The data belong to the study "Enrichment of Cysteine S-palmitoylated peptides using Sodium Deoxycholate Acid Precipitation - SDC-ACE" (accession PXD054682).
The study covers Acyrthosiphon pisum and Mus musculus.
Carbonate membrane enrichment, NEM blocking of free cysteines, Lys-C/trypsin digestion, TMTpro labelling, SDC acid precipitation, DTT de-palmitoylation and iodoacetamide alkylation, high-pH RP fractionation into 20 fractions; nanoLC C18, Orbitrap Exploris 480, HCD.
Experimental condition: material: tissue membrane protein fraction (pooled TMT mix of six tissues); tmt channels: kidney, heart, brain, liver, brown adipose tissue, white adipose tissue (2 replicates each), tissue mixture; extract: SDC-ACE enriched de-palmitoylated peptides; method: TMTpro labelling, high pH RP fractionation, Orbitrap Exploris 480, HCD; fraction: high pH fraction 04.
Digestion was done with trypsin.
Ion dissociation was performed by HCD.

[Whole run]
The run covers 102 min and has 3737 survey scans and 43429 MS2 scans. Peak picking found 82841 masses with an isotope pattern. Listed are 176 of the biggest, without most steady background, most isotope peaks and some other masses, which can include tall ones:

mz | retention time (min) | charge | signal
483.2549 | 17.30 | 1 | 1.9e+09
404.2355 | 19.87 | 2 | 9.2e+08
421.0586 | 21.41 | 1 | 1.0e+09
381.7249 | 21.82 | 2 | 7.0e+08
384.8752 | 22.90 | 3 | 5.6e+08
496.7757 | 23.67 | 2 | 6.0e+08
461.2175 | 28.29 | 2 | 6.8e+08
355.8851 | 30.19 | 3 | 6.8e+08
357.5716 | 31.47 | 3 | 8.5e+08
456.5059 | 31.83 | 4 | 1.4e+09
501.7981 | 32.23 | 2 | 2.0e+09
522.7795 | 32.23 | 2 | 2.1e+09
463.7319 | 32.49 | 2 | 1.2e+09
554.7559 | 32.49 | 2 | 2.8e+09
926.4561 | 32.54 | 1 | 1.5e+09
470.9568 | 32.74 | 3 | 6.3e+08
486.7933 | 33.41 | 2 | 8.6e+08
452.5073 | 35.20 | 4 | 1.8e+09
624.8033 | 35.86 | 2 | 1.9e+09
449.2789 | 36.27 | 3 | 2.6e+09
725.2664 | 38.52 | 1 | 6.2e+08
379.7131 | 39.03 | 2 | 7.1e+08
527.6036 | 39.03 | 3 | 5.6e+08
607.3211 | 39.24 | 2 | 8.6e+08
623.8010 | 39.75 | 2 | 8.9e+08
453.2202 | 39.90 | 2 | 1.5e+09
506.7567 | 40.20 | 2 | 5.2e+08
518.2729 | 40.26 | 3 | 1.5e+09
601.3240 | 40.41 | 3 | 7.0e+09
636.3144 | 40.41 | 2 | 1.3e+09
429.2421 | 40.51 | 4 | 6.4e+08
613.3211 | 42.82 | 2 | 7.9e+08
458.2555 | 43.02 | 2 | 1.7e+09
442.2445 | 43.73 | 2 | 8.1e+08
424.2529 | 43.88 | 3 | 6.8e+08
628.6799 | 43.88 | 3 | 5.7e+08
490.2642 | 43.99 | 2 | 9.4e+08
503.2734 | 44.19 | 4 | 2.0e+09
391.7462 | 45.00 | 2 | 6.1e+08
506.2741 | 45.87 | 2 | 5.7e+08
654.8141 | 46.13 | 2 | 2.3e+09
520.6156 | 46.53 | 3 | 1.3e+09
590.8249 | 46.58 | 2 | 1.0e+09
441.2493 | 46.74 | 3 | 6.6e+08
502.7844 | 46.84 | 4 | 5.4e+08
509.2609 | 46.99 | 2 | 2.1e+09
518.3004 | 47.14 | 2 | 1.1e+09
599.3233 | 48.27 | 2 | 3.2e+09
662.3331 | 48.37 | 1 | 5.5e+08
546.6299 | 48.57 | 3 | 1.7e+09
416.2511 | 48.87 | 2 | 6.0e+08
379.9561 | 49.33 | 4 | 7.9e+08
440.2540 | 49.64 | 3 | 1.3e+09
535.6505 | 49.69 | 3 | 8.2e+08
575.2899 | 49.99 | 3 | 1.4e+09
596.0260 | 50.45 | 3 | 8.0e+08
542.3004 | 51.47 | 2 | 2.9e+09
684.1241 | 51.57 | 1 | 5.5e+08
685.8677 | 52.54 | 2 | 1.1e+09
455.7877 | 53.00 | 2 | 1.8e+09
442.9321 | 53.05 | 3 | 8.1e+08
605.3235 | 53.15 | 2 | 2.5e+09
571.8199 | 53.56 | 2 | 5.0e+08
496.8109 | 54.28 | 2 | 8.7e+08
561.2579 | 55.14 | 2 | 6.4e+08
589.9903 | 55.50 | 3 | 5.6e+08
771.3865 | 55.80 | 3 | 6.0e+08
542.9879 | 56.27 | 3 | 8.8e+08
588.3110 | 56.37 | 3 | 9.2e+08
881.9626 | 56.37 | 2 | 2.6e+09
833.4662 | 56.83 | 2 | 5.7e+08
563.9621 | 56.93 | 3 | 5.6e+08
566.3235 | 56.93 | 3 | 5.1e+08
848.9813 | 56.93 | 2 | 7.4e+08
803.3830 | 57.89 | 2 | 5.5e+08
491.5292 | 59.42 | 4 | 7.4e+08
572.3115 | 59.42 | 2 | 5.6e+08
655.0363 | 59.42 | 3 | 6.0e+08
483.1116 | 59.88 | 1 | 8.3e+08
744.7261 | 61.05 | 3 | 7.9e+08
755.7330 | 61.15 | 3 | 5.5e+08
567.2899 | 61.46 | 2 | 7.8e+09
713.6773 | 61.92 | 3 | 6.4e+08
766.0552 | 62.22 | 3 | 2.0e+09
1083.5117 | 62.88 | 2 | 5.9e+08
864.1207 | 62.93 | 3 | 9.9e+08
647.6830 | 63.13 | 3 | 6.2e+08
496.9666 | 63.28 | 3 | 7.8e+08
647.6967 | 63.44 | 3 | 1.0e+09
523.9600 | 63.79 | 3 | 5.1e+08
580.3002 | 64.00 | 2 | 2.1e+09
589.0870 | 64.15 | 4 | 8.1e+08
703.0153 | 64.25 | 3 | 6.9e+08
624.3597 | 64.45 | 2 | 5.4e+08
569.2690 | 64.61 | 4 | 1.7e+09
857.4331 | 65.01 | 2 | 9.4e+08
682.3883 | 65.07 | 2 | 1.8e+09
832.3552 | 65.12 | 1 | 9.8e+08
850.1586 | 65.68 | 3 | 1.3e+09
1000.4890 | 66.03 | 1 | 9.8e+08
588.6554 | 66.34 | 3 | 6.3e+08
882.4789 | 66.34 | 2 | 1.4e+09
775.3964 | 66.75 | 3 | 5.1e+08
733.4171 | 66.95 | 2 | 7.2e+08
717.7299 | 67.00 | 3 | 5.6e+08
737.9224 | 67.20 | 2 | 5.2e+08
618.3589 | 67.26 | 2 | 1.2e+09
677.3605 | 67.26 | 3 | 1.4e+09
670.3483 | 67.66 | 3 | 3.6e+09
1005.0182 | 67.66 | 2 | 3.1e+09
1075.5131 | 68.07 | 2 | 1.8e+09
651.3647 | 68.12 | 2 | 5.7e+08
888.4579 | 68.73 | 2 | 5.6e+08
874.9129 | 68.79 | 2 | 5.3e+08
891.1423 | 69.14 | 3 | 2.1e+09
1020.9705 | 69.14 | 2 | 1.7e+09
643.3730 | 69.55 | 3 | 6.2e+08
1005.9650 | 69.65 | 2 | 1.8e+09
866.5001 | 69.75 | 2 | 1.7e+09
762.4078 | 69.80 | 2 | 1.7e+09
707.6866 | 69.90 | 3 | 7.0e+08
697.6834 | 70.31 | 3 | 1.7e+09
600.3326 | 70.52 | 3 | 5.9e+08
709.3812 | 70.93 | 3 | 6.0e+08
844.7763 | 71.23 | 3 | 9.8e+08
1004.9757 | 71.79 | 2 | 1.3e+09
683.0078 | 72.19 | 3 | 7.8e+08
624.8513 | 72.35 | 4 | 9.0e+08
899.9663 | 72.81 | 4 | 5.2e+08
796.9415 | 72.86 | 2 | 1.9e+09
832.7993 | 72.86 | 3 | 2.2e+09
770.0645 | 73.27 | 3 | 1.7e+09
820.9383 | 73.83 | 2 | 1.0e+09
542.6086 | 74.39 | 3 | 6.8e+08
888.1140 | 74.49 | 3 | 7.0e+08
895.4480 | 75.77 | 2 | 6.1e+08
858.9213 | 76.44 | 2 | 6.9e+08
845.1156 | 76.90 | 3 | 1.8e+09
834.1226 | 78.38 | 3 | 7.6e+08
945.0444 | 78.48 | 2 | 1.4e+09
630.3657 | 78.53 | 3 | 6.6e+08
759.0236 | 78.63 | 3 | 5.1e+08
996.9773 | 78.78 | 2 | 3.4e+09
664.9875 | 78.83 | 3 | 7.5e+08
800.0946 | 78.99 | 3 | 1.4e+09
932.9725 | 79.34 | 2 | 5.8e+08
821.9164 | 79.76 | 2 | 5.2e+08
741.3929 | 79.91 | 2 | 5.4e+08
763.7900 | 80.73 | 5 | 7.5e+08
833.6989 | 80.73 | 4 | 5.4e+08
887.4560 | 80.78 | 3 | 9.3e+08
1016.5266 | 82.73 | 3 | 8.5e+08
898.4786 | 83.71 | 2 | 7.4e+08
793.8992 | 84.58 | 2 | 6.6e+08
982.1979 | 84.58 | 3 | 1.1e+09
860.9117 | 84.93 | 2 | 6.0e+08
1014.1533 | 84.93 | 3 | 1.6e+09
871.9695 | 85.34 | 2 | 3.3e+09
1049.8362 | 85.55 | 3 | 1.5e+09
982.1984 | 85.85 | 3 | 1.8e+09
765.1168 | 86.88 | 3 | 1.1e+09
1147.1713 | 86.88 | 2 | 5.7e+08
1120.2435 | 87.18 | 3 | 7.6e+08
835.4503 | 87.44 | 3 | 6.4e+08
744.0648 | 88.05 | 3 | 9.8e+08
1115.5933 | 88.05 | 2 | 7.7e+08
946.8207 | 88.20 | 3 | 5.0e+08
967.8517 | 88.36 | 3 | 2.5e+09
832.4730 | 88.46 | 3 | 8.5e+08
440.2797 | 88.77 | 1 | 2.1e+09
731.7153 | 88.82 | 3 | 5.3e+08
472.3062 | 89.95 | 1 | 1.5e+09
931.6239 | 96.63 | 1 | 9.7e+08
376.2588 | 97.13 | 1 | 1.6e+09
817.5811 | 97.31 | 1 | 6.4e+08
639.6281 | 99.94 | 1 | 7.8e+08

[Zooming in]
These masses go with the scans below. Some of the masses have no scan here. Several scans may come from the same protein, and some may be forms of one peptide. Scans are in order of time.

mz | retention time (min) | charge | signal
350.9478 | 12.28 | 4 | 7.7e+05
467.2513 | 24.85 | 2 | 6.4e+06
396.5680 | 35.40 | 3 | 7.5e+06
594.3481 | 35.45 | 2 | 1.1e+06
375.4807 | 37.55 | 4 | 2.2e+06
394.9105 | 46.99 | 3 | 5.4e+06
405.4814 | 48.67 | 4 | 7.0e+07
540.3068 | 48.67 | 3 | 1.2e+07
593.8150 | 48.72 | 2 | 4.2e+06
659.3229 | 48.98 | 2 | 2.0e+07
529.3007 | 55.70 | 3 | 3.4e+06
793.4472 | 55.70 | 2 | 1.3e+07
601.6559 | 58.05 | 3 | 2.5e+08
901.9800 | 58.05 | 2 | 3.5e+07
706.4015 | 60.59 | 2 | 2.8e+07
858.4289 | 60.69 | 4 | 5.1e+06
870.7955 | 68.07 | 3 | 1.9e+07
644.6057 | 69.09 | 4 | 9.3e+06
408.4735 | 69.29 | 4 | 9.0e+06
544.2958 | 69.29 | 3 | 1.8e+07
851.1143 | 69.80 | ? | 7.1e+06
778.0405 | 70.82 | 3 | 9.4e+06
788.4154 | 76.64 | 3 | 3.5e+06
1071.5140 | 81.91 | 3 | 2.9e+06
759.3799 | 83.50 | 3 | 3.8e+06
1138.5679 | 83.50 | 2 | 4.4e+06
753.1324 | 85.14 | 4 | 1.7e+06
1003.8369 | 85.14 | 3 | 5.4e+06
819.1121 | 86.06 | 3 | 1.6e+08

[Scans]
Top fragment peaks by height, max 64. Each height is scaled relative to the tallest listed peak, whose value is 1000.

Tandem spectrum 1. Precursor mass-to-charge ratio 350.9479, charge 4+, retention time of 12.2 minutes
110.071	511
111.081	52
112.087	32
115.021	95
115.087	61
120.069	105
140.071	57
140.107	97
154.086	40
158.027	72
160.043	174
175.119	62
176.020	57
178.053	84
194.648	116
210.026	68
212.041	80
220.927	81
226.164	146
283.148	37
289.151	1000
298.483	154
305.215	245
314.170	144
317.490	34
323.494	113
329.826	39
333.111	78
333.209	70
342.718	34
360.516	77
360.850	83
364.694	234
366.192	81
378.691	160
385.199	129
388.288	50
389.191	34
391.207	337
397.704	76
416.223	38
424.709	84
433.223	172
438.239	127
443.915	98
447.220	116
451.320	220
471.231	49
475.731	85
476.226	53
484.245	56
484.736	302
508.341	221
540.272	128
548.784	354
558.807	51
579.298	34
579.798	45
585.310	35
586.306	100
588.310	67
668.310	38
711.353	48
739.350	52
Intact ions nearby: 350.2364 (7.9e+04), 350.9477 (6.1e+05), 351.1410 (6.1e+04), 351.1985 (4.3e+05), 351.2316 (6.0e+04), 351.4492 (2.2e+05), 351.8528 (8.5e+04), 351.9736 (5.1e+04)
Annotated peaks: {"y1": 451.320, "y1^2+": 226.164, "y2": 508.341, "y7^2+": 558.807, "y9^3+": 443.915, "b5": 471.231, "b6^2+": 314.170, "b7^2+": 378.691, "b8^2+": 447.220, "b8^3+": 298.483, "b9^2+": 475.731, "b9^3+": 317.490, "b7-NH3": 739.350, "imm. H": 110.071, "imm. R-NH3": 112.087, "whole tag": 305.215}
Best hit: AGRGEREHGK(+304.21), probability 0.99
From: Ribosome-releasing factor 2, mitochondrial (Gfm2, Q8R2Q4)

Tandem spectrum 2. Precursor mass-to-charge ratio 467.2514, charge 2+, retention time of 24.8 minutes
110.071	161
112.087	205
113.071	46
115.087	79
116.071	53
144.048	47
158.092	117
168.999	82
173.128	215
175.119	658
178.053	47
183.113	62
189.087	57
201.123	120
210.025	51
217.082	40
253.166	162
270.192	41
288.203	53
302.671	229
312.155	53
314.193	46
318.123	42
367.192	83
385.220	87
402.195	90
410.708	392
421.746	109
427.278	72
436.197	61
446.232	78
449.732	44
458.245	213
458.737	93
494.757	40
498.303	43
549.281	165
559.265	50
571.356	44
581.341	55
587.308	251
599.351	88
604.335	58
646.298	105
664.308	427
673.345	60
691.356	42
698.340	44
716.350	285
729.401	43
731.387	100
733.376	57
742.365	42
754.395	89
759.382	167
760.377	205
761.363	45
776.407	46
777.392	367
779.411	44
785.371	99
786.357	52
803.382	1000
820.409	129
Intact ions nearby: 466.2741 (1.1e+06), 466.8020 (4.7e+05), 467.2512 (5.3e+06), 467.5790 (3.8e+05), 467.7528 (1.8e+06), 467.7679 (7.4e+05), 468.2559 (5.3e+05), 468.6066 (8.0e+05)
Annotated peaks: {"y1": 175.119, "y3": 436.197, "y4": 549.281, "y5": 664.308, "y6": 820.409, "y6^2+": 410.708, "b2": 270.192, "b3": 385.220, "b4": 498.303, "b5": 599.351, "b6": 759.382, "y1-NH3": 158.092, "y2-NH3": 318.123, "y5-H2O": 646.298, "y6-NH3": 803.382, "y6-NH3^2+": 402.195, "b2-NH3": 253.166, "b5-H2O": 581.341, "a5": 571.356, "a6": 731.387, "parent-H2O^2+": 458.245, "parent-NH3^2+": 458.737, "imm. R-NH3": 112.087}
Best hit: LRDLTC(+57.02)R, probability 0.99
From: Acyl-coenzyme A synthetase ACSM1, mitochondrial (Acsm1, Q91VA0)

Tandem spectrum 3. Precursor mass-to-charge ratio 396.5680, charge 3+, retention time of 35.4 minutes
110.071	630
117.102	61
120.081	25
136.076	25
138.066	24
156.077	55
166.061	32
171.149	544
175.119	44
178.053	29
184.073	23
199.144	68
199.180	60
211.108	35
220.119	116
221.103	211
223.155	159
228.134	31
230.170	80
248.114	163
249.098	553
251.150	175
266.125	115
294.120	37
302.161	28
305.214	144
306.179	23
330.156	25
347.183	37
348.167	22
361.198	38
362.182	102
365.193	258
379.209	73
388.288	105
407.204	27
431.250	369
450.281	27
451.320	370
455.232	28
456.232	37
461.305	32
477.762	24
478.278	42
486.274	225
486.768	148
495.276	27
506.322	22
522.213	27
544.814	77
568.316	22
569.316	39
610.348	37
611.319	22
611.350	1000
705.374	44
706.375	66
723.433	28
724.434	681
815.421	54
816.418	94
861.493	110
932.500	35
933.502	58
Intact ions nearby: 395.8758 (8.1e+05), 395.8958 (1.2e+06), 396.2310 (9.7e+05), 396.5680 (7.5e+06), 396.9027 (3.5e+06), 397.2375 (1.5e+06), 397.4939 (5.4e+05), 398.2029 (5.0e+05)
Annotated peaks: {"y1": 451.320, "y2": 611.350, "y2^2+": 306.179, "y3": 724.434, "y4": 861.493, "y4^2+": 431.250, "y5^2+": 495.276, "y6^2+": 544.814, "b2": 199.144, "y5-NH3^2+": 486.768, "a2": 171.149, "internal HL-CO": 223.155, "internal VQ": 228.134, "internal HL": 251.150, "internal QH": 266.125, "internal VQH": 365.193, "internal QHL": 379.209, "internal VQHL": 478.278, "imm. H": 110.071, "whole tag": 305.214}
Best hit: VVQHLC(+57.02)K(+304.21), probability 0.99
From: Protein THEM6 (Them6, Q80ZW2)

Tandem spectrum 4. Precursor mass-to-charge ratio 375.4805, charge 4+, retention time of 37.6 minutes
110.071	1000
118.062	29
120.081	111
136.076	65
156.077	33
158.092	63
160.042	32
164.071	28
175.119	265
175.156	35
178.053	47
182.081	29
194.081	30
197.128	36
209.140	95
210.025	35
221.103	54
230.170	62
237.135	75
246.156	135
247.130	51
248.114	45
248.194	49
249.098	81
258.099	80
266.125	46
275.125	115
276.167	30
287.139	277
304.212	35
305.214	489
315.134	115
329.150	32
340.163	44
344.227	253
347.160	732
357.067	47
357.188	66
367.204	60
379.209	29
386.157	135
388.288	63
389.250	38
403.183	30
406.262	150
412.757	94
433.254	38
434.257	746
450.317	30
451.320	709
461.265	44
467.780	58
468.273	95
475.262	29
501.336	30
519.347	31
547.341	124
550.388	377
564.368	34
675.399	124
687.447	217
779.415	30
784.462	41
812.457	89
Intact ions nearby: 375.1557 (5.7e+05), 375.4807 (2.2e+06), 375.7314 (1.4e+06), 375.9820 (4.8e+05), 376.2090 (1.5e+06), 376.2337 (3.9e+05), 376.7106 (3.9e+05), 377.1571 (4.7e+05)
Annotated peaks: {"y1": 451.320, "y2": 550.388, "y3": 687.447, "y3^2+": 344.227, "y4^2+": 412.757, "b1": 434.257, "b2": 547.341, "b3": 675.399, "b4": 812.457, "b5^2+": 475.262, "y5-NH3^2+": 468.273, "a1": 406.262, "a2": 519.347, "a4": 784.462, "internal HV-CO": 209.140, "internal HV": 237.135, "internal HH-CO": 247.130, "internal QH": 266.125, "internal HH": 275.125, "internal LQH": 379.209, "internal QHH": 403.183, "imm. H": 110.071, "whole tag": 305.214}
Best hit: (+304.21)-ELQHHVK(+304.21), probability 0.99
From: Acyl-coenzyme A synthetase ACSM1, mitochondrial (Acsm1, Q91VA0)

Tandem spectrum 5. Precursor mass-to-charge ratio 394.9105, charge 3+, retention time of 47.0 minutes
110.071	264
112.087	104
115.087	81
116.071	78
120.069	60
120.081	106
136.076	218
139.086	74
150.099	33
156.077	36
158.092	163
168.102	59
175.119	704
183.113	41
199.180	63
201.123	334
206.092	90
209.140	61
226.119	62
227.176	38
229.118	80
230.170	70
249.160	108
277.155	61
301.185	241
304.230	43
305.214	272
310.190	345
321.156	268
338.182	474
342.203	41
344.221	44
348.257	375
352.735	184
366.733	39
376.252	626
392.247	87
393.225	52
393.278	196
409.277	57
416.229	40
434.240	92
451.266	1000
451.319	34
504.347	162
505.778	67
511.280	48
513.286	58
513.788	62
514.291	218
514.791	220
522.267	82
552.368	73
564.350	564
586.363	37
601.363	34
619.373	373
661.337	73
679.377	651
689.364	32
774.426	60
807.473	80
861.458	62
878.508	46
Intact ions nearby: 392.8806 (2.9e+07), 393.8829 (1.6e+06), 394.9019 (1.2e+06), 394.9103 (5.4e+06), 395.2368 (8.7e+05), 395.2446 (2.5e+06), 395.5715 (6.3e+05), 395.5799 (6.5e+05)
Annotated peaks: {"y1": 175.119, "y2": 338.182, "y3": 451.266, "y4": 564.350, "y5": 679.377, "b2": 504.347, "b3": 619.373, "b3^2+": 310.190, "b4^2+": 366.733, "y1-NH3": 158.092, "y2-NH3": 321.156, "y3-NH3": 434.240, "b3-H2O": 601.363, "b3-H2O^2+": 301.185, "internal IL-CO": 199.180, "internal DI-CO": 201.123, "internal IL": 227.176, "internal DI": 229.118, "internal LY-CO": 249.160, "internal LY": 277.155, "internal DIL": 342.203, "imm. R-NH3": 112.087, "imm. Y": 136.076, "whole tag": 305.214}
Best hit: AK(+304.21)DILYR, probability 0.98
From: Acyl-coenzyme A synthetase ACSM1, mitochondrial (Acsm1, Q91VA0) (or a close relative)

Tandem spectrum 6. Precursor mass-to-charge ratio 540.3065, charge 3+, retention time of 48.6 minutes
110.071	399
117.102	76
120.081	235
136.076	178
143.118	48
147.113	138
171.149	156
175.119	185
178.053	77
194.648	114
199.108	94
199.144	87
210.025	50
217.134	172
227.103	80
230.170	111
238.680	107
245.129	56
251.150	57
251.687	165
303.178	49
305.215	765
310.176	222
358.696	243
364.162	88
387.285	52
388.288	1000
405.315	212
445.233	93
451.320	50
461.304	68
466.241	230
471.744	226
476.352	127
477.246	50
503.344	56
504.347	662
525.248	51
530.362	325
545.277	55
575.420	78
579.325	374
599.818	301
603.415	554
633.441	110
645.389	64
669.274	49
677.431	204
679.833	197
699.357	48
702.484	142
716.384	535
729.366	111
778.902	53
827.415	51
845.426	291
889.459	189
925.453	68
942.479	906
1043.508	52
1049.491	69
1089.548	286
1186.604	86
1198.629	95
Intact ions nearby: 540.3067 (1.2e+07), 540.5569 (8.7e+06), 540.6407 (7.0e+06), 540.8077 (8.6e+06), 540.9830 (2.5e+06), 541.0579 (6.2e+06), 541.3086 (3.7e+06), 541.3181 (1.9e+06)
Annotated peaks: {"y1": 175.119, "y2": 303.178, "y3": 466.241, "y4": 579.325, "y5": 716.384, "y5^2+": 358.696, "y6": 845.426, "y7": 942.479, "y7^2+": 471.744, "y8": 1089.548, "y8^2+": 545.277, "y9": 1186.604, "b2": 530.362, "b3": 677.431, "y5-NH3": 699.357, "y6-H2O": 827.415, "y7-NH3": 925.453, "a1": 405.315, "internal PE-CO": 199.108, "internal PF-CO": 217.134, "internal PE": 227.103, "internal PF": 245.129, "internal HL": 251.150, "internal PEH": 364.162, "internal PEHL": 477.246, "imm. H": 110.071, "imm. F": 120.081, "imm. Y": 136.076, "whole tag": 305.215}
Best hit: K(+304.21)PFPEHLYQR, probability 0.98
From: Dihydropyrimidinase-related protein 1 (Crmp1, P97427)

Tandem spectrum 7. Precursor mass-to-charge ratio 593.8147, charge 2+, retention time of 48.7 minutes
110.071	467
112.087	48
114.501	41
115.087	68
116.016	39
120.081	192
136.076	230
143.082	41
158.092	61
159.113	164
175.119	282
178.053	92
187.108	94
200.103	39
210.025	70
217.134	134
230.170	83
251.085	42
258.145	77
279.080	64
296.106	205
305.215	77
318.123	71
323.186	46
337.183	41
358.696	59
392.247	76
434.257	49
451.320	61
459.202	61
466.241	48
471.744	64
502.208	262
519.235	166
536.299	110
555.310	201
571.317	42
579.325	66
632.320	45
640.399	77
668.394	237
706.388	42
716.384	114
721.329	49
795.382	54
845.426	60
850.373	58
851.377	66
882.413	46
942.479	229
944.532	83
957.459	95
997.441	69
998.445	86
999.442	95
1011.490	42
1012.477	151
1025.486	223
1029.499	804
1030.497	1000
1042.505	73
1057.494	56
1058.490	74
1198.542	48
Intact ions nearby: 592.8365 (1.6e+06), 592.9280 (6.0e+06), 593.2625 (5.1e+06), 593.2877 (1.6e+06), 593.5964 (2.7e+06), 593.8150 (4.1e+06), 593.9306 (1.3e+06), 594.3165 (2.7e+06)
Annotated peaks: {"y1": 175.119, "y4": 519.235, "y5": 632.320, "y6": 795.382, "b1": 392.247, "b2": 555.310, "b3": 668.394, "y1-NH3": 158.092, "y2-NH3": 318.123, "y4-NH3": 502.208, "a3": 640.399, "imm. R-NH3": 112.087, "imm. Y": 136.076, "whole tag": 305.215}
Best hit: (+304.21)-SYIPSC(+57.02)R, probability 0.95
From: Acyl-coenzyme A synthetase ACSM1, mitochondrial (Acsm1, Q91VA0)

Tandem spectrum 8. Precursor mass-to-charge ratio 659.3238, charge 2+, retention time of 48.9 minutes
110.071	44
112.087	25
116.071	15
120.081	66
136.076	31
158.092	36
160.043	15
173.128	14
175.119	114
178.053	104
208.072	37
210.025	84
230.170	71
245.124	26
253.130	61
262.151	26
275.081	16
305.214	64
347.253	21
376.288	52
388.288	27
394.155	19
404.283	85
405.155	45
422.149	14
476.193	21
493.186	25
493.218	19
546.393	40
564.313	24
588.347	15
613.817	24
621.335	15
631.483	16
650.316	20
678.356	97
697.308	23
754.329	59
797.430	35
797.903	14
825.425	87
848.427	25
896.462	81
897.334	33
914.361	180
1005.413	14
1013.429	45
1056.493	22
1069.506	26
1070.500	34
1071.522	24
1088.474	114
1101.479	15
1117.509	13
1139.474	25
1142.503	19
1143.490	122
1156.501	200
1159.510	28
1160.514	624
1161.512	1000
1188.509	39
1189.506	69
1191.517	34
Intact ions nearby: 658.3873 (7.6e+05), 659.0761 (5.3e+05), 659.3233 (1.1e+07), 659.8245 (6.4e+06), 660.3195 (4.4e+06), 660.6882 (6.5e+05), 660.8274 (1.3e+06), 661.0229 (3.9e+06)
Annotated peaks: {"y1": 175.119, "y2": 262.151, "y4": 493.218, "y6": 697.308, "y7": 754.329, "y8": 914.361, "b1": 404.283, "b2": 564.313, "b3": 621.335, "b4": 678.356, "b5": 825.425, "b6": 896.462, "b7": 1056.493, "y1-NH3": 158.092, "y2-NH3": 245.124, "y3-NH3": 405.155, "y4-NH3": 476.193, "y8-NH3": 897.334, "a1": 376.288, "a5": 797.430, "parent-H2O^2+": 650.316, "internal C(+57.02)GG": 275.081, "internal C(+57.02)GGF": 422.149, "imm. R-NH3": 112.087, "imm. F": 120.081, "whole tag": 305.214}
Best hit: (+304.21)-VC(+57.02)GGFAC(+57.02)SR, probability 0.99
From: Tetraspanin-31 (Tspan31, Q9CQ88)

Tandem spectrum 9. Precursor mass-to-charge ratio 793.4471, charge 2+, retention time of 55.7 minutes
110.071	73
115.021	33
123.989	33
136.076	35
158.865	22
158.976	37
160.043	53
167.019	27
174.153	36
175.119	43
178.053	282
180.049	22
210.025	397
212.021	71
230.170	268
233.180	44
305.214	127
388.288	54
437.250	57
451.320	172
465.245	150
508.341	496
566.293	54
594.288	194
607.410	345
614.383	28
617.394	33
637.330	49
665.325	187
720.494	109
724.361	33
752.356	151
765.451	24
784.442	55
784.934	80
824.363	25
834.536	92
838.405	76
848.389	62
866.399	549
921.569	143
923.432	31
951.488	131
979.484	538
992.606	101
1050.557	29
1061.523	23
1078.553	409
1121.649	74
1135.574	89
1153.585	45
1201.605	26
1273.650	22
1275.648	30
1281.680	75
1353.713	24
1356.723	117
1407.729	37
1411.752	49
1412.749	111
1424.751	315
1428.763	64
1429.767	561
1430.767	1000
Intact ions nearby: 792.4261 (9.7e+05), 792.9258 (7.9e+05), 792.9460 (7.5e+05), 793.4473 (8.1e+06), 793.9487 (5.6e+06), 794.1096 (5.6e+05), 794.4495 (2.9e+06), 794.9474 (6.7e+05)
Annotated peaks: {"y1": 451.320, "y2": 508.341, "y3": 607.410, "y4": 720.494, "y5": 834.536, "y6": 921.569, "y7": 992.606, "y8": 1121.649, "b1": 465.245, "b2": 594.288, "b3": 665.325, "b4": 752.356, "b5": 866.399, "b6": 979.484, "b7": 1078.553, "b8": 1135.574, "b5-H2O": 848.389, "b7-NH3": 1061.523, "a1": 437.250, "a2": 566.293, "a3": 637.330, "a4": 724.361, "a5": 838.405, "a6": 951.488, "a7": 1050.557, "parent-H2O^2+": 784.442, "parent-NH3^2+": 784.934, "whole tag": 305.214}
Best hit: (+304.21)-C(+57.02)EASNIVGK(+304.21), probability 0.99
From: Cell adhesion molecule 1 (Cadm1, Q8R5M8)

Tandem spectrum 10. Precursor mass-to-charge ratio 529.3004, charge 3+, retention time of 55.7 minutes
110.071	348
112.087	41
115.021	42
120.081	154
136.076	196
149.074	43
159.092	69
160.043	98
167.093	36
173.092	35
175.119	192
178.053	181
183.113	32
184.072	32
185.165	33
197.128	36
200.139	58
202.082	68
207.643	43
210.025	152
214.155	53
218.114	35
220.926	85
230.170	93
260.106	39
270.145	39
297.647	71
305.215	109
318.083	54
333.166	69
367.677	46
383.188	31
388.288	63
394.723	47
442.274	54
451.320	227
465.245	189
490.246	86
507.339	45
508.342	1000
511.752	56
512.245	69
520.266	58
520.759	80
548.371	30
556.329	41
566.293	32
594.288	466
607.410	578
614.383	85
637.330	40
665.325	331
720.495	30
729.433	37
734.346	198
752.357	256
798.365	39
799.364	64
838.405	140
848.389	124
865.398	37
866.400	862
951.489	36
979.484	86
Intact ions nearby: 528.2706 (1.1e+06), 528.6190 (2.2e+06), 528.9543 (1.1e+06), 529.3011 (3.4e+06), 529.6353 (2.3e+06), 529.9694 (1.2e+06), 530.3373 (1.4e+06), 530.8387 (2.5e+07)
The same neutral mass as scan 9, in a different charge state and at about the same time. Recurring here: scan 9's b3, b4, b5, b6, y1, y2, y3 and y4.
Annotated peaks: {"y1": 451.320, "y2": 508.342, "y3": 607.410, "y4": 720.495, "b1": 465.245, "b2": 594.288, "b3": 665.325, "b4": 752.357, "b5": 866.400, "b6": 979.484, "b4-H2O": 734.346, "b5-H2O": 848.389, "a2": 566.293, "a3": 637.330, "a5": 838.405, "a6": 951.489, "internal SN-H2O": 184.072, "internal SN": 202.082, "whole tag": 305.215}
Best hit: (+304.21)-C(+57.02)EASNIVGK(+304.21), probability 0.99
From: Cell adhesion molecule 1 (Cadm1, Q8R5M8)

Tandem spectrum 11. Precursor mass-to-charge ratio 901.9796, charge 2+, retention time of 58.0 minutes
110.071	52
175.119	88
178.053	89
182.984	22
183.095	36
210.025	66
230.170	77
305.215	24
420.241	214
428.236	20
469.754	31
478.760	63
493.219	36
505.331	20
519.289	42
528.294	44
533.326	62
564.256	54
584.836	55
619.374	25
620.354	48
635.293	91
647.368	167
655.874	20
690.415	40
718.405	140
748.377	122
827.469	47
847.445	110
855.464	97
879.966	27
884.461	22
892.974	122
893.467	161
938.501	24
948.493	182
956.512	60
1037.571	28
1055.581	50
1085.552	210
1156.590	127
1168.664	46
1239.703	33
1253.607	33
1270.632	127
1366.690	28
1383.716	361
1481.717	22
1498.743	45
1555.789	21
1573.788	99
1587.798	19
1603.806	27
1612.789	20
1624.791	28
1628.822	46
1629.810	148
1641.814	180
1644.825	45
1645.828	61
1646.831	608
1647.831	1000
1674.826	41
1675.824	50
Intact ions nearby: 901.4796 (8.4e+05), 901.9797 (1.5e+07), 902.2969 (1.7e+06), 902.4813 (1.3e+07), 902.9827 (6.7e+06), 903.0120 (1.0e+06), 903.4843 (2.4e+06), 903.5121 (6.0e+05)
Annotated peaks: {"y1": 175.119, "y4": 493.219, "y5": 564.256, "y6": 635.293, "y7": 748.377, "y8": 847.445, "y9": 948.493, "y10": 1085.552, "y11": 1156.590, "y12": 1270.632, "y13": 1383.716, "b1": 420.241, "b2": 533.326, "b3": 647.368, "b4": 718.405, "b5": 855.464, "b6": 956.512, "b7": 1055.581, "b7^2+": 528.294, "b8": 1168.664, "b8^2+": 584.836, "b9": 1239.703, "b9^2+": 620.354, "b10^2+": 655.874, "y12-NH3": 1253.607, "y13-NH3": 1366.690, "b6-H2O": 938.501, "b7-H2O": 1037.571, "b7-H2O^2+": 519.289, "a2": 505.331, "a3": 619.374, "a4": 690.415, "a5": 827.469, "parent-H2O^2+": 892.974, "parent-NH3^2+": 893.467, "imm. H": 110.071, "whole tag": 305.215}
Best hit: (+304.21)-DLNAHTVLAASC(+57.02)AR, probability 0.99
From: Protein THEM6 (Them6, Q80ZW2)

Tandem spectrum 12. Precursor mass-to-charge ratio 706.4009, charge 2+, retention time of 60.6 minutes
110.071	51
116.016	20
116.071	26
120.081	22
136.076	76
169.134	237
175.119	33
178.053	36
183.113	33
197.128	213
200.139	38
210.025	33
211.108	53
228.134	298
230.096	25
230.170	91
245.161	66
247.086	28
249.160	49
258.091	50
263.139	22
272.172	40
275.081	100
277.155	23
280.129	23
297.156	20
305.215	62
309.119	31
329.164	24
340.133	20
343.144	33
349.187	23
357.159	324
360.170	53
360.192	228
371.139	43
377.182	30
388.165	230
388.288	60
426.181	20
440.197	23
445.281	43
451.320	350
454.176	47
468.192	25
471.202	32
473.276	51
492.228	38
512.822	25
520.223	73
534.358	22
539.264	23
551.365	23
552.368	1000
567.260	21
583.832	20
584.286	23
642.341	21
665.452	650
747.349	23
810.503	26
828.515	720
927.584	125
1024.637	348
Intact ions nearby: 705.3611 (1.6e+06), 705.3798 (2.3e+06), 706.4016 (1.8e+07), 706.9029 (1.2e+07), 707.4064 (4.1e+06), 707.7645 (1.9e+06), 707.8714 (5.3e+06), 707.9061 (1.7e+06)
Annotated peaks: {"y1": 451.320, "y2": 552.368, "y3": 665.452, "y4": 828.515, "y5": 927.584, "y6": 1024.637, "y6^2+": 512.822, "b2": 228.134, "b3": 388.165, "b5": 584.286, "b6": 747.349, "y2-H2O": 534.358, "y4-H2O": 810.503, "y7-H2O^2+": 583.832, "b2-NH3": 211.108, "b3-NH3": 371.139, "b4-NH3": 468.192, "b5-NH3": 567.260, "a2": 200.139, "a3": 360.170, "internal PV-CO": 169.134, "internal PV": 197.128, "internal C(+57.02)P-CO": 230.096, "internal NC(+57.02)-CO": 247.086, "internal YI-CO": 249.160, "internal C(+57.02)P": 258.091, "internal VY": 263.139, "internal NC(+57.02)": 275.081, "internal YI": 277.155, "internal C(+57.02)PV": 357.159, "internal PVY": 360.192, "internal NC(+57.02)PV": 471.202, "internal PVYI": 473.276, "internal C(+57.02)PVY": 520.223, "imm. Y": 136.076, "whole tag": 305.215}
Best hit: INC(+57.02)PVYITK(+304.21), probability 0.99
From: Dihydropyrimidinase-related protein 1 (Crmp1, P97427)

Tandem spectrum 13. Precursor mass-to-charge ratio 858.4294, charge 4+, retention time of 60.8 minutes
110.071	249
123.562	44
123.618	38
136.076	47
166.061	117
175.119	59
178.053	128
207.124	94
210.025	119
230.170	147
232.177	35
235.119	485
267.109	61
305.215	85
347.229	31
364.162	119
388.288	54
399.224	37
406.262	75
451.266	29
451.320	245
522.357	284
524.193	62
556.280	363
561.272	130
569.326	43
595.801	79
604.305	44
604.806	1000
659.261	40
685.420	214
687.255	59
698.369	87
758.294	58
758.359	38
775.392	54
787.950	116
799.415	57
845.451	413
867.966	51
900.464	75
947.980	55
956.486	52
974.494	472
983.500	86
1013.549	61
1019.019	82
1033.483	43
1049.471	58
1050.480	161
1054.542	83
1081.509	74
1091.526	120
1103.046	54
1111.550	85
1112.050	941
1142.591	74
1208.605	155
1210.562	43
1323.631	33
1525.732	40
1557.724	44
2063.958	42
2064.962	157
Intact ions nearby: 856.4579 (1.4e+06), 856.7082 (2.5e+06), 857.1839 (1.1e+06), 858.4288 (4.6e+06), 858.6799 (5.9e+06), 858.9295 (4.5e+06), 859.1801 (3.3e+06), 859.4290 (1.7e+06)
Annotated peaks: {"y1": 451.320, "y2": 522.357, "y3": 685.420, "y4": 845.451, "y5": 974.494, "y6": 1111.550, "y6^2+": 556.280, "y7": 1208.605, "y7^2+": 604.806, "y8": 1323.631, "b1": 406.262, "b2": 569.326, "b3": 698.369, "b4": 799.415, "b5": 900.464, "b6": 1013.549, "b7": 1142.591, "b8^2+": 787.950, "b9^2+": 867.966, "b10^2+": 947.980, "b11^2+": 983.500, "b12^2+": 1019.019, "b13^2+": 1054.542, "b14^2+": 1112.050, "y5-H2O": 956.486, "y7-H2O^2+": 595.801, "b14-H2O^2+": 1103.046, "internal PH-CO": 207.124, "internal PH": 235.119, "internal HE": 267.109, "internal PHE": 364.162, "internal PHEC(+57.02)": 524.193, "internal PHEC(+57.02)Y": 687.255, "internal PHEC(+57.02)YA": 758.294, "imm. H": 110.071, "imm. Y": 136.076, "whole tag": 305.215}
Best hit: (+304.21)-TYETTLEK(+304.21)C(+57.02)C(+57.02)AAADPHEC(+57.02)YAK(+304.21), probability 0.99
From: Albumin (ALB, P02768, Homo sapiens), a common contaminant

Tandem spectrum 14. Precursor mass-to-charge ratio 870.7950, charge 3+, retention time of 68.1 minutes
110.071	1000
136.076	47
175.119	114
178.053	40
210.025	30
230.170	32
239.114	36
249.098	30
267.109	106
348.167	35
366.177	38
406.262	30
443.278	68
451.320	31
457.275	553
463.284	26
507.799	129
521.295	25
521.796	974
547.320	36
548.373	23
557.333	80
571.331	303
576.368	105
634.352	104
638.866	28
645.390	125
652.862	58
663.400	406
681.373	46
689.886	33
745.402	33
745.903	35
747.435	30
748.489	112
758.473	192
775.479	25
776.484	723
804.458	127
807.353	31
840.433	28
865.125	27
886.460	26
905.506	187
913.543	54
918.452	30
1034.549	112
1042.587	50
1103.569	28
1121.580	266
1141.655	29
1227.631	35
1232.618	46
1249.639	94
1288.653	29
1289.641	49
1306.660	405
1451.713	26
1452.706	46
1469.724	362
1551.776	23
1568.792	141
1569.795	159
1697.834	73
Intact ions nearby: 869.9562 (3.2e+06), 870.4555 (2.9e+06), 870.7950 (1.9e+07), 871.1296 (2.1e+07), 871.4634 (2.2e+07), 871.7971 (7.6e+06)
Annotated peaks: {"y1": 175.119, "y5": 547.320, "y6": 634.352, "y7": 747.435, "y8": 804.458, "y9": 905.506, "y10": 1034.549, "y11": 1121.580, "y12": 1249.639, "y13": 1306.660, "y14": 1469.724, "y15": 1568.792, "y16": 1697.834, "b1": 406.262, "b2": 463.284, "b3": 576.368, "b4": 663.400, "b5": 776.484, "b6": 913.543, "b6^2+": 457.275, "b7": 1042.587, "b7^2+": 521.796, "b8": 1141.655, "b8^2+": 571.331, "b9^2+": 652.862, "b10^2+": 681.373, "b11^2+": 745.402, "y11-H2O": 1103.569, "y12-NH3": 1232.618, "y13-H2O": 1288.653, "y13-NH3": 1289.641, "y14-H2O": 1451.713, "y14-NH3": 1452.706, "y15-NH3": 1551.776, "b4-H2O": 645.390, "b5-H2O": 758.473, "a3": 548.373, "a5": 748.489, "parent-NH3^3+": 865.125, "internal HE-CO": 239.114, "internal HE-H2O": 249.098, "internal HE": 267.109, "internal HEV-H2O": 348.167, "internal HEV": 366.177, "imm. H": 110.071, "imm. Y": 136.076, "b11^2+ iso1": 745.903, "y15 iso1": 1569.795}
Best hit: (+304.21)-TGLSIHEVYGQSETGISSATLR, probability 0.99
From: Acyl-coenzyme A synthetase ACSM1, mitochondrial (Acsm1, Q91VA0)

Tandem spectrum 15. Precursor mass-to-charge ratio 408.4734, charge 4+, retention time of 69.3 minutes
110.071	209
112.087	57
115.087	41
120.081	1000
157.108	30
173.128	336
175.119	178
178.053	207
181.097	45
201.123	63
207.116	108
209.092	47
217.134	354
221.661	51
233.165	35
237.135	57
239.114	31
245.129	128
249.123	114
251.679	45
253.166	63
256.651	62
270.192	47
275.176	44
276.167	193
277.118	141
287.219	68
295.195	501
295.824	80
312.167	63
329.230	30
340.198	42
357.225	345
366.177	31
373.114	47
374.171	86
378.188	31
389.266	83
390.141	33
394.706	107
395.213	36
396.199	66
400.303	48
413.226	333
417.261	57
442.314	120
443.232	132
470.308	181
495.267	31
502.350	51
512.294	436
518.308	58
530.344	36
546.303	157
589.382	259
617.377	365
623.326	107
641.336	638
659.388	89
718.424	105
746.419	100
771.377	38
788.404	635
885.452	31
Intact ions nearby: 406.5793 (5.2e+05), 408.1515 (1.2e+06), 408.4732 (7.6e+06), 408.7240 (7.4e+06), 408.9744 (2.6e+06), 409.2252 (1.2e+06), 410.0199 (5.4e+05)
Annotated peaks: {"y1": 175.119, "y2": 276.167, "y3": 413.226, "y3^2+": 207.116, "y4": 512.294, "y4^2+": 256.651, "y5": 641.336, "y6": 788.404, "y6^2+": 394.706, "y7": 885.452, "y7^2+": 443.232, "y7^3+": 295.824, "b2": 201.123, "b3": 357.225, "b4": 470.308, "b5": 617.377, "b6": 746.419, "y1-H2O": 157.108, "y3-H2O": 395.213, "y3-NH3": 396.199, "y4-NH3": 495.267, "y5-H2O": 623.326, "y5-H2O^2+": 312.167, "y6-NH3": 771.377, "b3-NH3": 340.198, "a2": 173.128, "a3": 329.230, "a4": 442.314, "a5": 589.382, "a6": 718.424, "internal PF-CO": 217.134, "internal VH": 237.135, "internal HT": 239.114, "internal PF": 245.129, "internal FE-CO": 249.123, "internal LR": 270.192, "internal FE": 277.118, "internal EVH": 366.177, "internal FEP": 374.171, "internal RLF": 417.261, "internal LRLF": 530.344, "internal RLFE": 546.303, "imm. H": 110.071, "imm. R-NH3": 112.087, "imm. F": 120.081}
Best hit: SLRLFEPFEVHTR, probability 0.99
From: Protein THEM6 (Them6, Q80ZW2)

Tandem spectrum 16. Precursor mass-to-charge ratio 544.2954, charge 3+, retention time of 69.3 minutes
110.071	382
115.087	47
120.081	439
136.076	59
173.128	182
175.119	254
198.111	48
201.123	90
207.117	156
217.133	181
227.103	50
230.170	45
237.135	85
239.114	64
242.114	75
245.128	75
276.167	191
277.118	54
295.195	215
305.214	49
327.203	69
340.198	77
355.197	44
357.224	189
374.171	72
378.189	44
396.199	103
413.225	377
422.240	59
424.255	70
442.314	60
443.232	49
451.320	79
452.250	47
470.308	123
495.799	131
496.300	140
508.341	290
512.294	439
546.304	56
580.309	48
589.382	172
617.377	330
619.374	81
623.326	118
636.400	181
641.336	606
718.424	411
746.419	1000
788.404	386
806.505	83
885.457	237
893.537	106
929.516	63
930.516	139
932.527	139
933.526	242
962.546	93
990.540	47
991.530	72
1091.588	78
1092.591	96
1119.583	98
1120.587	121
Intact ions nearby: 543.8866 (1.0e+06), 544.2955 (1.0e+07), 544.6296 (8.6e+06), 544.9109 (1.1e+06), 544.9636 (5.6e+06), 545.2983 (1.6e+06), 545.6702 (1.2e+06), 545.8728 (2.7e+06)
The same neutral mass as scan 15, at another charge and at about the same time. The peaks in common include scan 15's y2, y3, y3^2+, y4, y5, y6, y7 and y7^2+.
Annotated peaks: {"y1": 175.119, "y2": 276.167, "y3": 413.225, "y3^2+": 207.117, "y4": 512.294, "y5": 641.336, "y6": 788.404, "y7": 885.457, "y7^2+": 443.232, "b2": 201.123, "b3": 357.224, "b4": 470.308, "b5": 617.377, "b6": 746.419, "b7^2+": 422.240, "b8": 990.540, "b9": 1119.583, "y3-NH3": 396.199, "y3-H2O^2+": 198.111, "y5-H2O": 623.326, "b3-NH3": 340.198, "a2": 173.128, "a4": 442.314, "a5": 589.382, "a6": 718.424, "a8": 962.546, "a9": 1091.588, "internal PF-CO": 217.133, "internal EP": 227.103, "internal VH": 237.135, "internal HT": 239.114, "internal PF": 245.128, "internal FE": 277.118, "internal FEP": 374.171, "internal RLFE": 546.304, "imm. H": 110.071, "imm. F": 120.081, "a9 iso1": 1092.591, "b9 iso1": 1120.587}
Best hit: SLRLFEPFEVHTR, probability 0.99
From: Protein THEM6 (Them6, Q80ZW2)

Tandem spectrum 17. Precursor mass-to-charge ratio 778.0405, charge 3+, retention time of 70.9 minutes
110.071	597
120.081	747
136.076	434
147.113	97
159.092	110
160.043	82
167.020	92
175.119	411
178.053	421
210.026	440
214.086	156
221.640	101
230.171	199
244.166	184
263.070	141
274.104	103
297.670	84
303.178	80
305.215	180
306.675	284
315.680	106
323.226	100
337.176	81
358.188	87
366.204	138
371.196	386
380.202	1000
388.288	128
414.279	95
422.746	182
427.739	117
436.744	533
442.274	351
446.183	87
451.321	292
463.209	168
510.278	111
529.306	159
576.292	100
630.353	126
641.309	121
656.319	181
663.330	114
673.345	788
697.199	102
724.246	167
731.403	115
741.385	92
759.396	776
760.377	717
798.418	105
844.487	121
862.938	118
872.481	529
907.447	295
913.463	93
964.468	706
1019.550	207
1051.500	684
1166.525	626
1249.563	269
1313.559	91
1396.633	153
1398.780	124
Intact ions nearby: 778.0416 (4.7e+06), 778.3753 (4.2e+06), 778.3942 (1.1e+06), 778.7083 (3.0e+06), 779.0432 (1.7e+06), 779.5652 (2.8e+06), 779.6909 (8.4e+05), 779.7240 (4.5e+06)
Annotated peaks: {"y1": 175.119, "y2": 303.178, "y3": 463.209, "y4": 576.292, "y5": 673.345, "y5^2+": 337.176, "y6": 760.377, "y7": 907.447, "y8": 964.468, "y9": 1051.500, "y10": 1166.525, "y11": 1313.559, "b1": 442.274, "b1^2+": 221.640, "b2": 529.306, "b3": 630.353, "b3^2+": 315.680, "b4": 759.396, "b4^2+": 380.202, "b5": 872.481, "b5^2+": 436.744, "b6": 1019.550, "b6^2+": 510.278, "b8^2+": 641.309, "y3-NH3": 446.183, "y5-NH3": 656.319, "y11-CH4SO": 1249.563, "y12-CH4SO": 1396.633, "b3-H2O^2+": 306.675, "b4-H2O": 741.385, "b4-H2O^2+": 371.196, "b5-H2O^2+": 427.739, "a1": 414.279, "a4": 731.403, "a5": 844.487, "internal M(+15.99)D": 263.070, "imm. H": 110.071, "imm. F": 120.081, "whole tag": 305.215}
Best hit: (+304.21)-HSTELFM(+15.99)DSGFSPLC(+57.02)QR, probability 0.99
From: Acetyl-CoA carboxylase 2 (Acacb, E9Q4Z2)

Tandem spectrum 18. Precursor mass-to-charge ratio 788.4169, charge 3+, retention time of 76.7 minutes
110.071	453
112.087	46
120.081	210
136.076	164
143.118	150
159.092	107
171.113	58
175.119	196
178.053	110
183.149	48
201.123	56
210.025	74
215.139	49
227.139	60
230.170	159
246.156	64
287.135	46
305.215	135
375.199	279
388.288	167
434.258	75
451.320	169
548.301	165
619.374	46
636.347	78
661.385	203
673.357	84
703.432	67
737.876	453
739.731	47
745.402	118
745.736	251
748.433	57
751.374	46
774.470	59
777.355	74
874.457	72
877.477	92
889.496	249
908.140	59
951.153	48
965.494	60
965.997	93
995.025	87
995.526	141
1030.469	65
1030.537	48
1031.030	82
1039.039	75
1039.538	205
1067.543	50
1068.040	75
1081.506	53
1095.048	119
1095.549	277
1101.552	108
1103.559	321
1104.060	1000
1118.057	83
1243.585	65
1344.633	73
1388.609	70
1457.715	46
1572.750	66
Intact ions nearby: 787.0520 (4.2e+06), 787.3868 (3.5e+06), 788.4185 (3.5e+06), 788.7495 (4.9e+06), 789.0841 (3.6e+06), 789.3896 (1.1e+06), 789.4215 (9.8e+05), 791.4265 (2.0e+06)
Annotated peaks: {"y3": 375.199, "y6": 777.355, "y12^2+": 737.876, "y16^2+": 965.494, "b1": 434.258, "b2": 548.301, "b3": 661.385, "b4": 774.470, "b5": 889.496, "b14^2+": 995.025, "b15^2+": 1030.537, "y2-NH3": 287.135, "y8-NH3": 1030.469, "y10-NH3": 1243.585, "y11-NH3": 1344.633, "y12-NH3": 1457.715, "y13-NH3": 1572.750, "imm. R-NH3": 112.087, "whole tag": 305.215, "y16^2+ iso1": 965.997, "b14^2+ iso1": 995.526, "b15^2+ iso1": 1031.030}
Best hit: (+304.21)-ENIIDLTNVNRC(+57.02)LEARE, probability 0.99
From: Major urinary protein 3 (Mup3, P04939)

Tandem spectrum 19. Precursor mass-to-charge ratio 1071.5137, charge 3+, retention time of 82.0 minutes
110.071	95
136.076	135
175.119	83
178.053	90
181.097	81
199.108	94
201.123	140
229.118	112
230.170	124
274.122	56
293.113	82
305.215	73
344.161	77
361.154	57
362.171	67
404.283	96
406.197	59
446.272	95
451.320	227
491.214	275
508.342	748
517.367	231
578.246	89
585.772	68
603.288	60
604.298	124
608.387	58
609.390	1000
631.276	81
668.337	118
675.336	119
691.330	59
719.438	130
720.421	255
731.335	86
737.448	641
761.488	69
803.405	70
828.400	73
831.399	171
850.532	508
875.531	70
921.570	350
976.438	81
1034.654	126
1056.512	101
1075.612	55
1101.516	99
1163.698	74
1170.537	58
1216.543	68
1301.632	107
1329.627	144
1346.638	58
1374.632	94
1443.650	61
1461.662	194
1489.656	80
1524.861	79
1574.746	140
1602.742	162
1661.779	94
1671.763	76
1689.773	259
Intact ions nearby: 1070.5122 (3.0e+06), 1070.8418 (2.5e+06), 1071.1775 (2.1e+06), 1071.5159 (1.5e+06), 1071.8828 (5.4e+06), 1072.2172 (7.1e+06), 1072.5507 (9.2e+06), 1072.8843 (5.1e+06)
Annotated peaks: {"y1": 175.119, "y4": 446.272, "b1": 404.283, "b2": 517.367, "b4": 761.488, "b5": 875.531, "b7": 1075.612, "imm. H": 110.071, "whole tag": 305.215}
Best hit: (+304.21)-VLPFNAETC(+57.02)NATGPDLEFSM(+15.99)HDGTIR, probability 0.90
From: WD repeat-containing protein 47 (Wdr47, Q8CGF6)

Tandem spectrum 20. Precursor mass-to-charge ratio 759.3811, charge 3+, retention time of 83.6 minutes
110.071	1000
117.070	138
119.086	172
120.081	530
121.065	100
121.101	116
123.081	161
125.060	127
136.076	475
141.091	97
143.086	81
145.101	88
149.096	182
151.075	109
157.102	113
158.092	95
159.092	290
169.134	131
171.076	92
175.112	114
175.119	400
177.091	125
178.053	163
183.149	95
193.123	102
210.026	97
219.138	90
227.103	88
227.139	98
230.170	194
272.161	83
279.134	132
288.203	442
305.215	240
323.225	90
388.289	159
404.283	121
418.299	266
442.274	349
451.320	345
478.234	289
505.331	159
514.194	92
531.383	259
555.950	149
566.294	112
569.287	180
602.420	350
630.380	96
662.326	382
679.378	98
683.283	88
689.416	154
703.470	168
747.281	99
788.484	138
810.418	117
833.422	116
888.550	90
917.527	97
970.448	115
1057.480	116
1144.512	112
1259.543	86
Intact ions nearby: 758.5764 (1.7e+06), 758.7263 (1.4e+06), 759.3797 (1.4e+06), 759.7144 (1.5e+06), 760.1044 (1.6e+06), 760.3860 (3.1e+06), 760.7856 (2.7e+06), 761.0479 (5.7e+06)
Annotated peaks: {"y1": 175.119, "y2": 288.203, "y4": 566.294, "y5": 679.378, "y6": 810.418, "y7": 970.448, "y8": 1057.480, "y9": 1144.512, "y10": 1259.543, "b1": 418.299, "b2": 531.383, "b3": 602.420, "b4": 703.470, "b6": 888.550, "y1-NH3": 158.092, "imm. Y": 136.076, "whole tag": 305.215}
Best hit: (+304.21)-LLATGQEDSSC(+57.02)MLYDIR, probability 0.99
From: WD repeat-containing protein 47 (Wdr47, Q8CGF6)

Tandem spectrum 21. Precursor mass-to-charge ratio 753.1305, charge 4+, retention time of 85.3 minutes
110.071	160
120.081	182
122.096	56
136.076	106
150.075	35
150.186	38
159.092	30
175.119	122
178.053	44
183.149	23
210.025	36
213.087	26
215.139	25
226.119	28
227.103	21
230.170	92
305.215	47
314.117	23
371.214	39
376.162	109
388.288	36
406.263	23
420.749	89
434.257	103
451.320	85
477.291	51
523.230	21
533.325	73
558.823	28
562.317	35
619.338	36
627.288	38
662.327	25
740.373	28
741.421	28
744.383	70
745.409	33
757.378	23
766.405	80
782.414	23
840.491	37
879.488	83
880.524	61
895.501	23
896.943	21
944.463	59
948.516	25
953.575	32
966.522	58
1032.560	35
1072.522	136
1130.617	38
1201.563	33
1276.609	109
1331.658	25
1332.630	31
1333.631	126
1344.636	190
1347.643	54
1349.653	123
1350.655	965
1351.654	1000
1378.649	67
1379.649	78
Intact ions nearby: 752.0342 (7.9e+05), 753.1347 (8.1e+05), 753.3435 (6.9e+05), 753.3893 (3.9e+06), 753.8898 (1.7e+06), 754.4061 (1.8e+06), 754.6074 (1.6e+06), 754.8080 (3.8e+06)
Annotated peaks: {"y1": 175.119, "y6": 782.414, "y7": 895.501, "y8": 1032.560, "y15^2+": 896.943, "b2": 533.325, "b4": 745.409, "imm. H": 110.071, "whole tag": 305.215}
Best hit: (+304.21)-LDPDSGQTVLC(+57.02)GMGELHIEIIHDR, probability 0.90
From: Ribosome-releasing factor 2, mitochondrial (Gfm2, Q8R2Q4)

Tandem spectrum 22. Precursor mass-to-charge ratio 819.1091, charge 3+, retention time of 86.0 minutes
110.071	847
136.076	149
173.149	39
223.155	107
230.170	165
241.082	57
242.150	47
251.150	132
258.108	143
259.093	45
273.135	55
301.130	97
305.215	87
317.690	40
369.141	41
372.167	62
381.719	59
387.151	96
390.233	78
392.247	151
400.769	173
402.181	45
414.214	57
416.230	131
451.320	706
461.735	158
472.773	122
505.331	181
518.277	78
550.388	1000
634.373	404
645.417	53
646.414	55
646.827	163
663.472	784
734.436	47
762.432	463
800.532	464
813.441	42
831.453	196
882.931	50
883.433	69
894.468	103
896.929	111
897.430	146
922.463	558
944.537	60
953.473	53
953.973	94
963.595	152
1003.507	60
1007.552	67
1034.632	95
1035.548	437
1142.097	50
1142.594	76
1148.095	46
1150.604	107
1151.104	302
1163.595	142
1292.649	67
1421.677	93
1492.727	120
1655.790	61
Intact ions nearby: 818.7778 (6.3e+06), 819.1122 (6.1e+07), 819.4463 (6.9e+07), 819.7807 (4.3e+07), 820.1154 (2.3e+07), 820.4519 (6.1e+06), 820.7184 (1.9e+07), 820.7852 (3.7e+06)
Annotated peaks: {"y1": 451.320, "y2": 550.388, "y3": 663.472, "y4": 800.532, "y4^2+": 400.769, "y5": 963.595, "y6": 1034.632, "b1": 392.247, "b2": 505.331, "b3": 634.373, "b4": 762.432, "b5": 922.463, "b6": 1035.548, "b7": 1163.595, "b8": 1292.649, "b10": 1492.727, "b11": 1655.790, "b12^2+": 896.929, "b13^2+": 953.473, "a4": 734.436, "a5": 894.468, "a6": 1007.552, "parent-NH3^3+": 813.441, "internal HL-CO": 223.155, "internal EE-H2O": 241.082, "internal IQ": 242.150, "internal HL": 251.150, "internal EQ": 258.108, "internal EE": 259.093, "internal YH-CO": 273.135, "internal YH": 301.130, "internal QEE-H2O": 369.141, "internal AYH": 372.167, "internal QEE": 387.151, "internal QC(+57.02)I": 402.181, "internal YHL": 414.214, "imm. H": 110.071, "imm. Y": 136.076, "whole tag": 305.215, "b12^2+ iso1": 897.430, "b13^2+ iso1": 953.973}
Best hit: (+304.21)-SLEQC(+57.02)IQEEAYHLVK(+304.21), probability 0.99
From: unspecific monooxygenase (Cyp2j11, Q3UNV2)

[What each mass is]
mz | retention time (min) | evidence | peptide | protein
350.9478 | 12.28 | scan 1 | AGRGEREHGK(+304.21) | Gfm2
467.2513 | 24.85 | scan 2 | LRDLTC(+57.02)R | Acsm1
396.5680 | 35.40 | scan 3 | VVQHLC(+57.02)K(+304.21) | Them6
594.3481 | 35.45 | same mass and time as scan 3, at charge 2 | VVQHLC(+57.02)K(+304.21) | Them6
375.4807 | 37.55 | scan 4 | (+304.21)-ELQHHVK(+304.21) | Acsm1
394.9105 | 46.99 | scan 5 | AK(+304.21)DILYR | Acsm1 (or a close relative)
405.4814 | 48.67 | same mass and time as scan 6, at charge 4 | K(+304.21)PFPEHLYQR | Crmp1
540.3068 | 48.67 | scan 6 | K(+304.21)PFPEHLYQR | Crmp1
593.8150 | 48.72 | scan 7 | (+304.21)-SYIPSC(+57.02)R | Acsm1
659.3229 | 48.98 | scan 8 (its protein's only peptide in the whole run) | (+304.21)-VC(+57.02)GGFAC(+57.02)SR | Tspan31 (rests on one peptide)
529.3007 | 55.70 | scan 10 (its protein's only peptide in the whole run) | (+304.21)-C(+57.02)EASNIVGK(+304.21) | Cadm1 (rests on one peptide)
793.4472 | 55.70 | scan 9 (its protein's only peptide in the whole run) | (+304.21)-C(+57.02)EASNIVGK(+304.21) | Cadm1 (rests on one peptide)
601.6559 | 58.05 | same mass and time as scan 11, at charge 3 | (+304.21)-DLNAHTVLAASC(+57.02)AR | Them6
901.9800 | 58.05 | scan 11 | (+304.21)-DLNAHTVLAASC(+57.02)AR | Them6
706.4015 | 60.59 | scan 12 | INC(+57.02)PVYITK(+304.21) | Crmp1
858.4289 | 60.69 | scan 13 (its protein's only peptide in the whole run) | (+304.21)-TYETTLEK(+304.21)C(+57.02)C(+57.02)AAADPHEC(+57.02)YAK(+304.21) | ALB of Homo sapiens, a contaminant (rests on one peptide)
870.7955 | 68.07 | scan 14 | (+304.21)-TGLSIHEVYGQSETGISSATLR | Acsm1
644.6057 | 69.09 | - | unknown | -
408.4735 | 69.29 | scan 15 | SLRLFEPFEVHTR | Them6
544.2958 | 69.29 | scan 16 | SLRLFEPFEVHTR | Them6
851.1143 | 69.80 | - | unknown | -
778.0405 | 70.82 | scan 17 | (+304.21)-HSTELFM(+15.99)DSGFSPLC(+57.02)QR | Acacb
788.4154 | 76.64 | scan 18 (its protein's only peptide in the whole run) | (+304.21)-ENIIDLTNVNRC(+57.02)LEARE | Mup3 (rests on one peptide)
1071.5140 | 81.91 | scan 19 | (+304.21)-VLPFNAETC(+57.02)NATGPDLEFSM(+15.99)HDGTIR | Wdr47
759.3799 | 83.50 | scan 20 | (+304.21)-LLATGQEDSSC(+57.02)MLYDIR | Wdr47
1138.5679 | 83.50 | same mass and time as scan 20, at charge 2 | (+304.21)-LLATGQEDSSC(+57.02)MLYDIR | Wdr47
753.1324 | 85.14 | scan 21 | (+304.21)-LDPDSGQTVLC(+57.02)GMGELHIEIIHDR | Gfm2
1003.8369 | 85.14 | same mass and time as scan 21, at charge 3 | (+304.21)-LDPDSGQTVLC(+57.02)GMGELHIEIIHDR | Gfm2
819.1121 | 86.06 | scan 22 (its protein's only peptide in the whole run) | (+304.21)-SLEQC(+57.02)IQEEAYHLVK(+304.21) | Cyp2j11 (rests on one peptide)

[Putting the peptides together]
- Scans 1 and 21: 2 peptides of Ribosome-releasing factor 2, mitochondrial (Gfm2, Q8R2Q4). These scans cover residues 461-470 and 522-545 of its 779 residues.
- Scans 2, 4, 5, 7 and 14: 5 peptides of Acyl-coenzyme A synthetase ACSM1, mitochondrial (Acsm1, Q91VA0). These scans cover residues 87-93, 143-149, 242-248, 355-376 and 528-534 of its 573 residues. 1 of the peptides could also come from a close relative.
- Scans 3, 11, 15 and 16: 3 peptides of Protein THEM6 (Them6, Q80ZW2). These scans cover residues 93-106, 110-122 and 163-169 of its 207 residues.
- Scans 6 and 12: 2 peptides of Dihydropyrimidinase-related protein 1 (Crmp1, P97427). These scans cover residues 246-254 and 472-481 of its 572 residues.
- Scans 19 and 20: 2 peptides of WD repeat-containing protein 47 (Wdr47, Q8CGF6). These scans cover residues 688-713 and 815-831 of its 920 residues.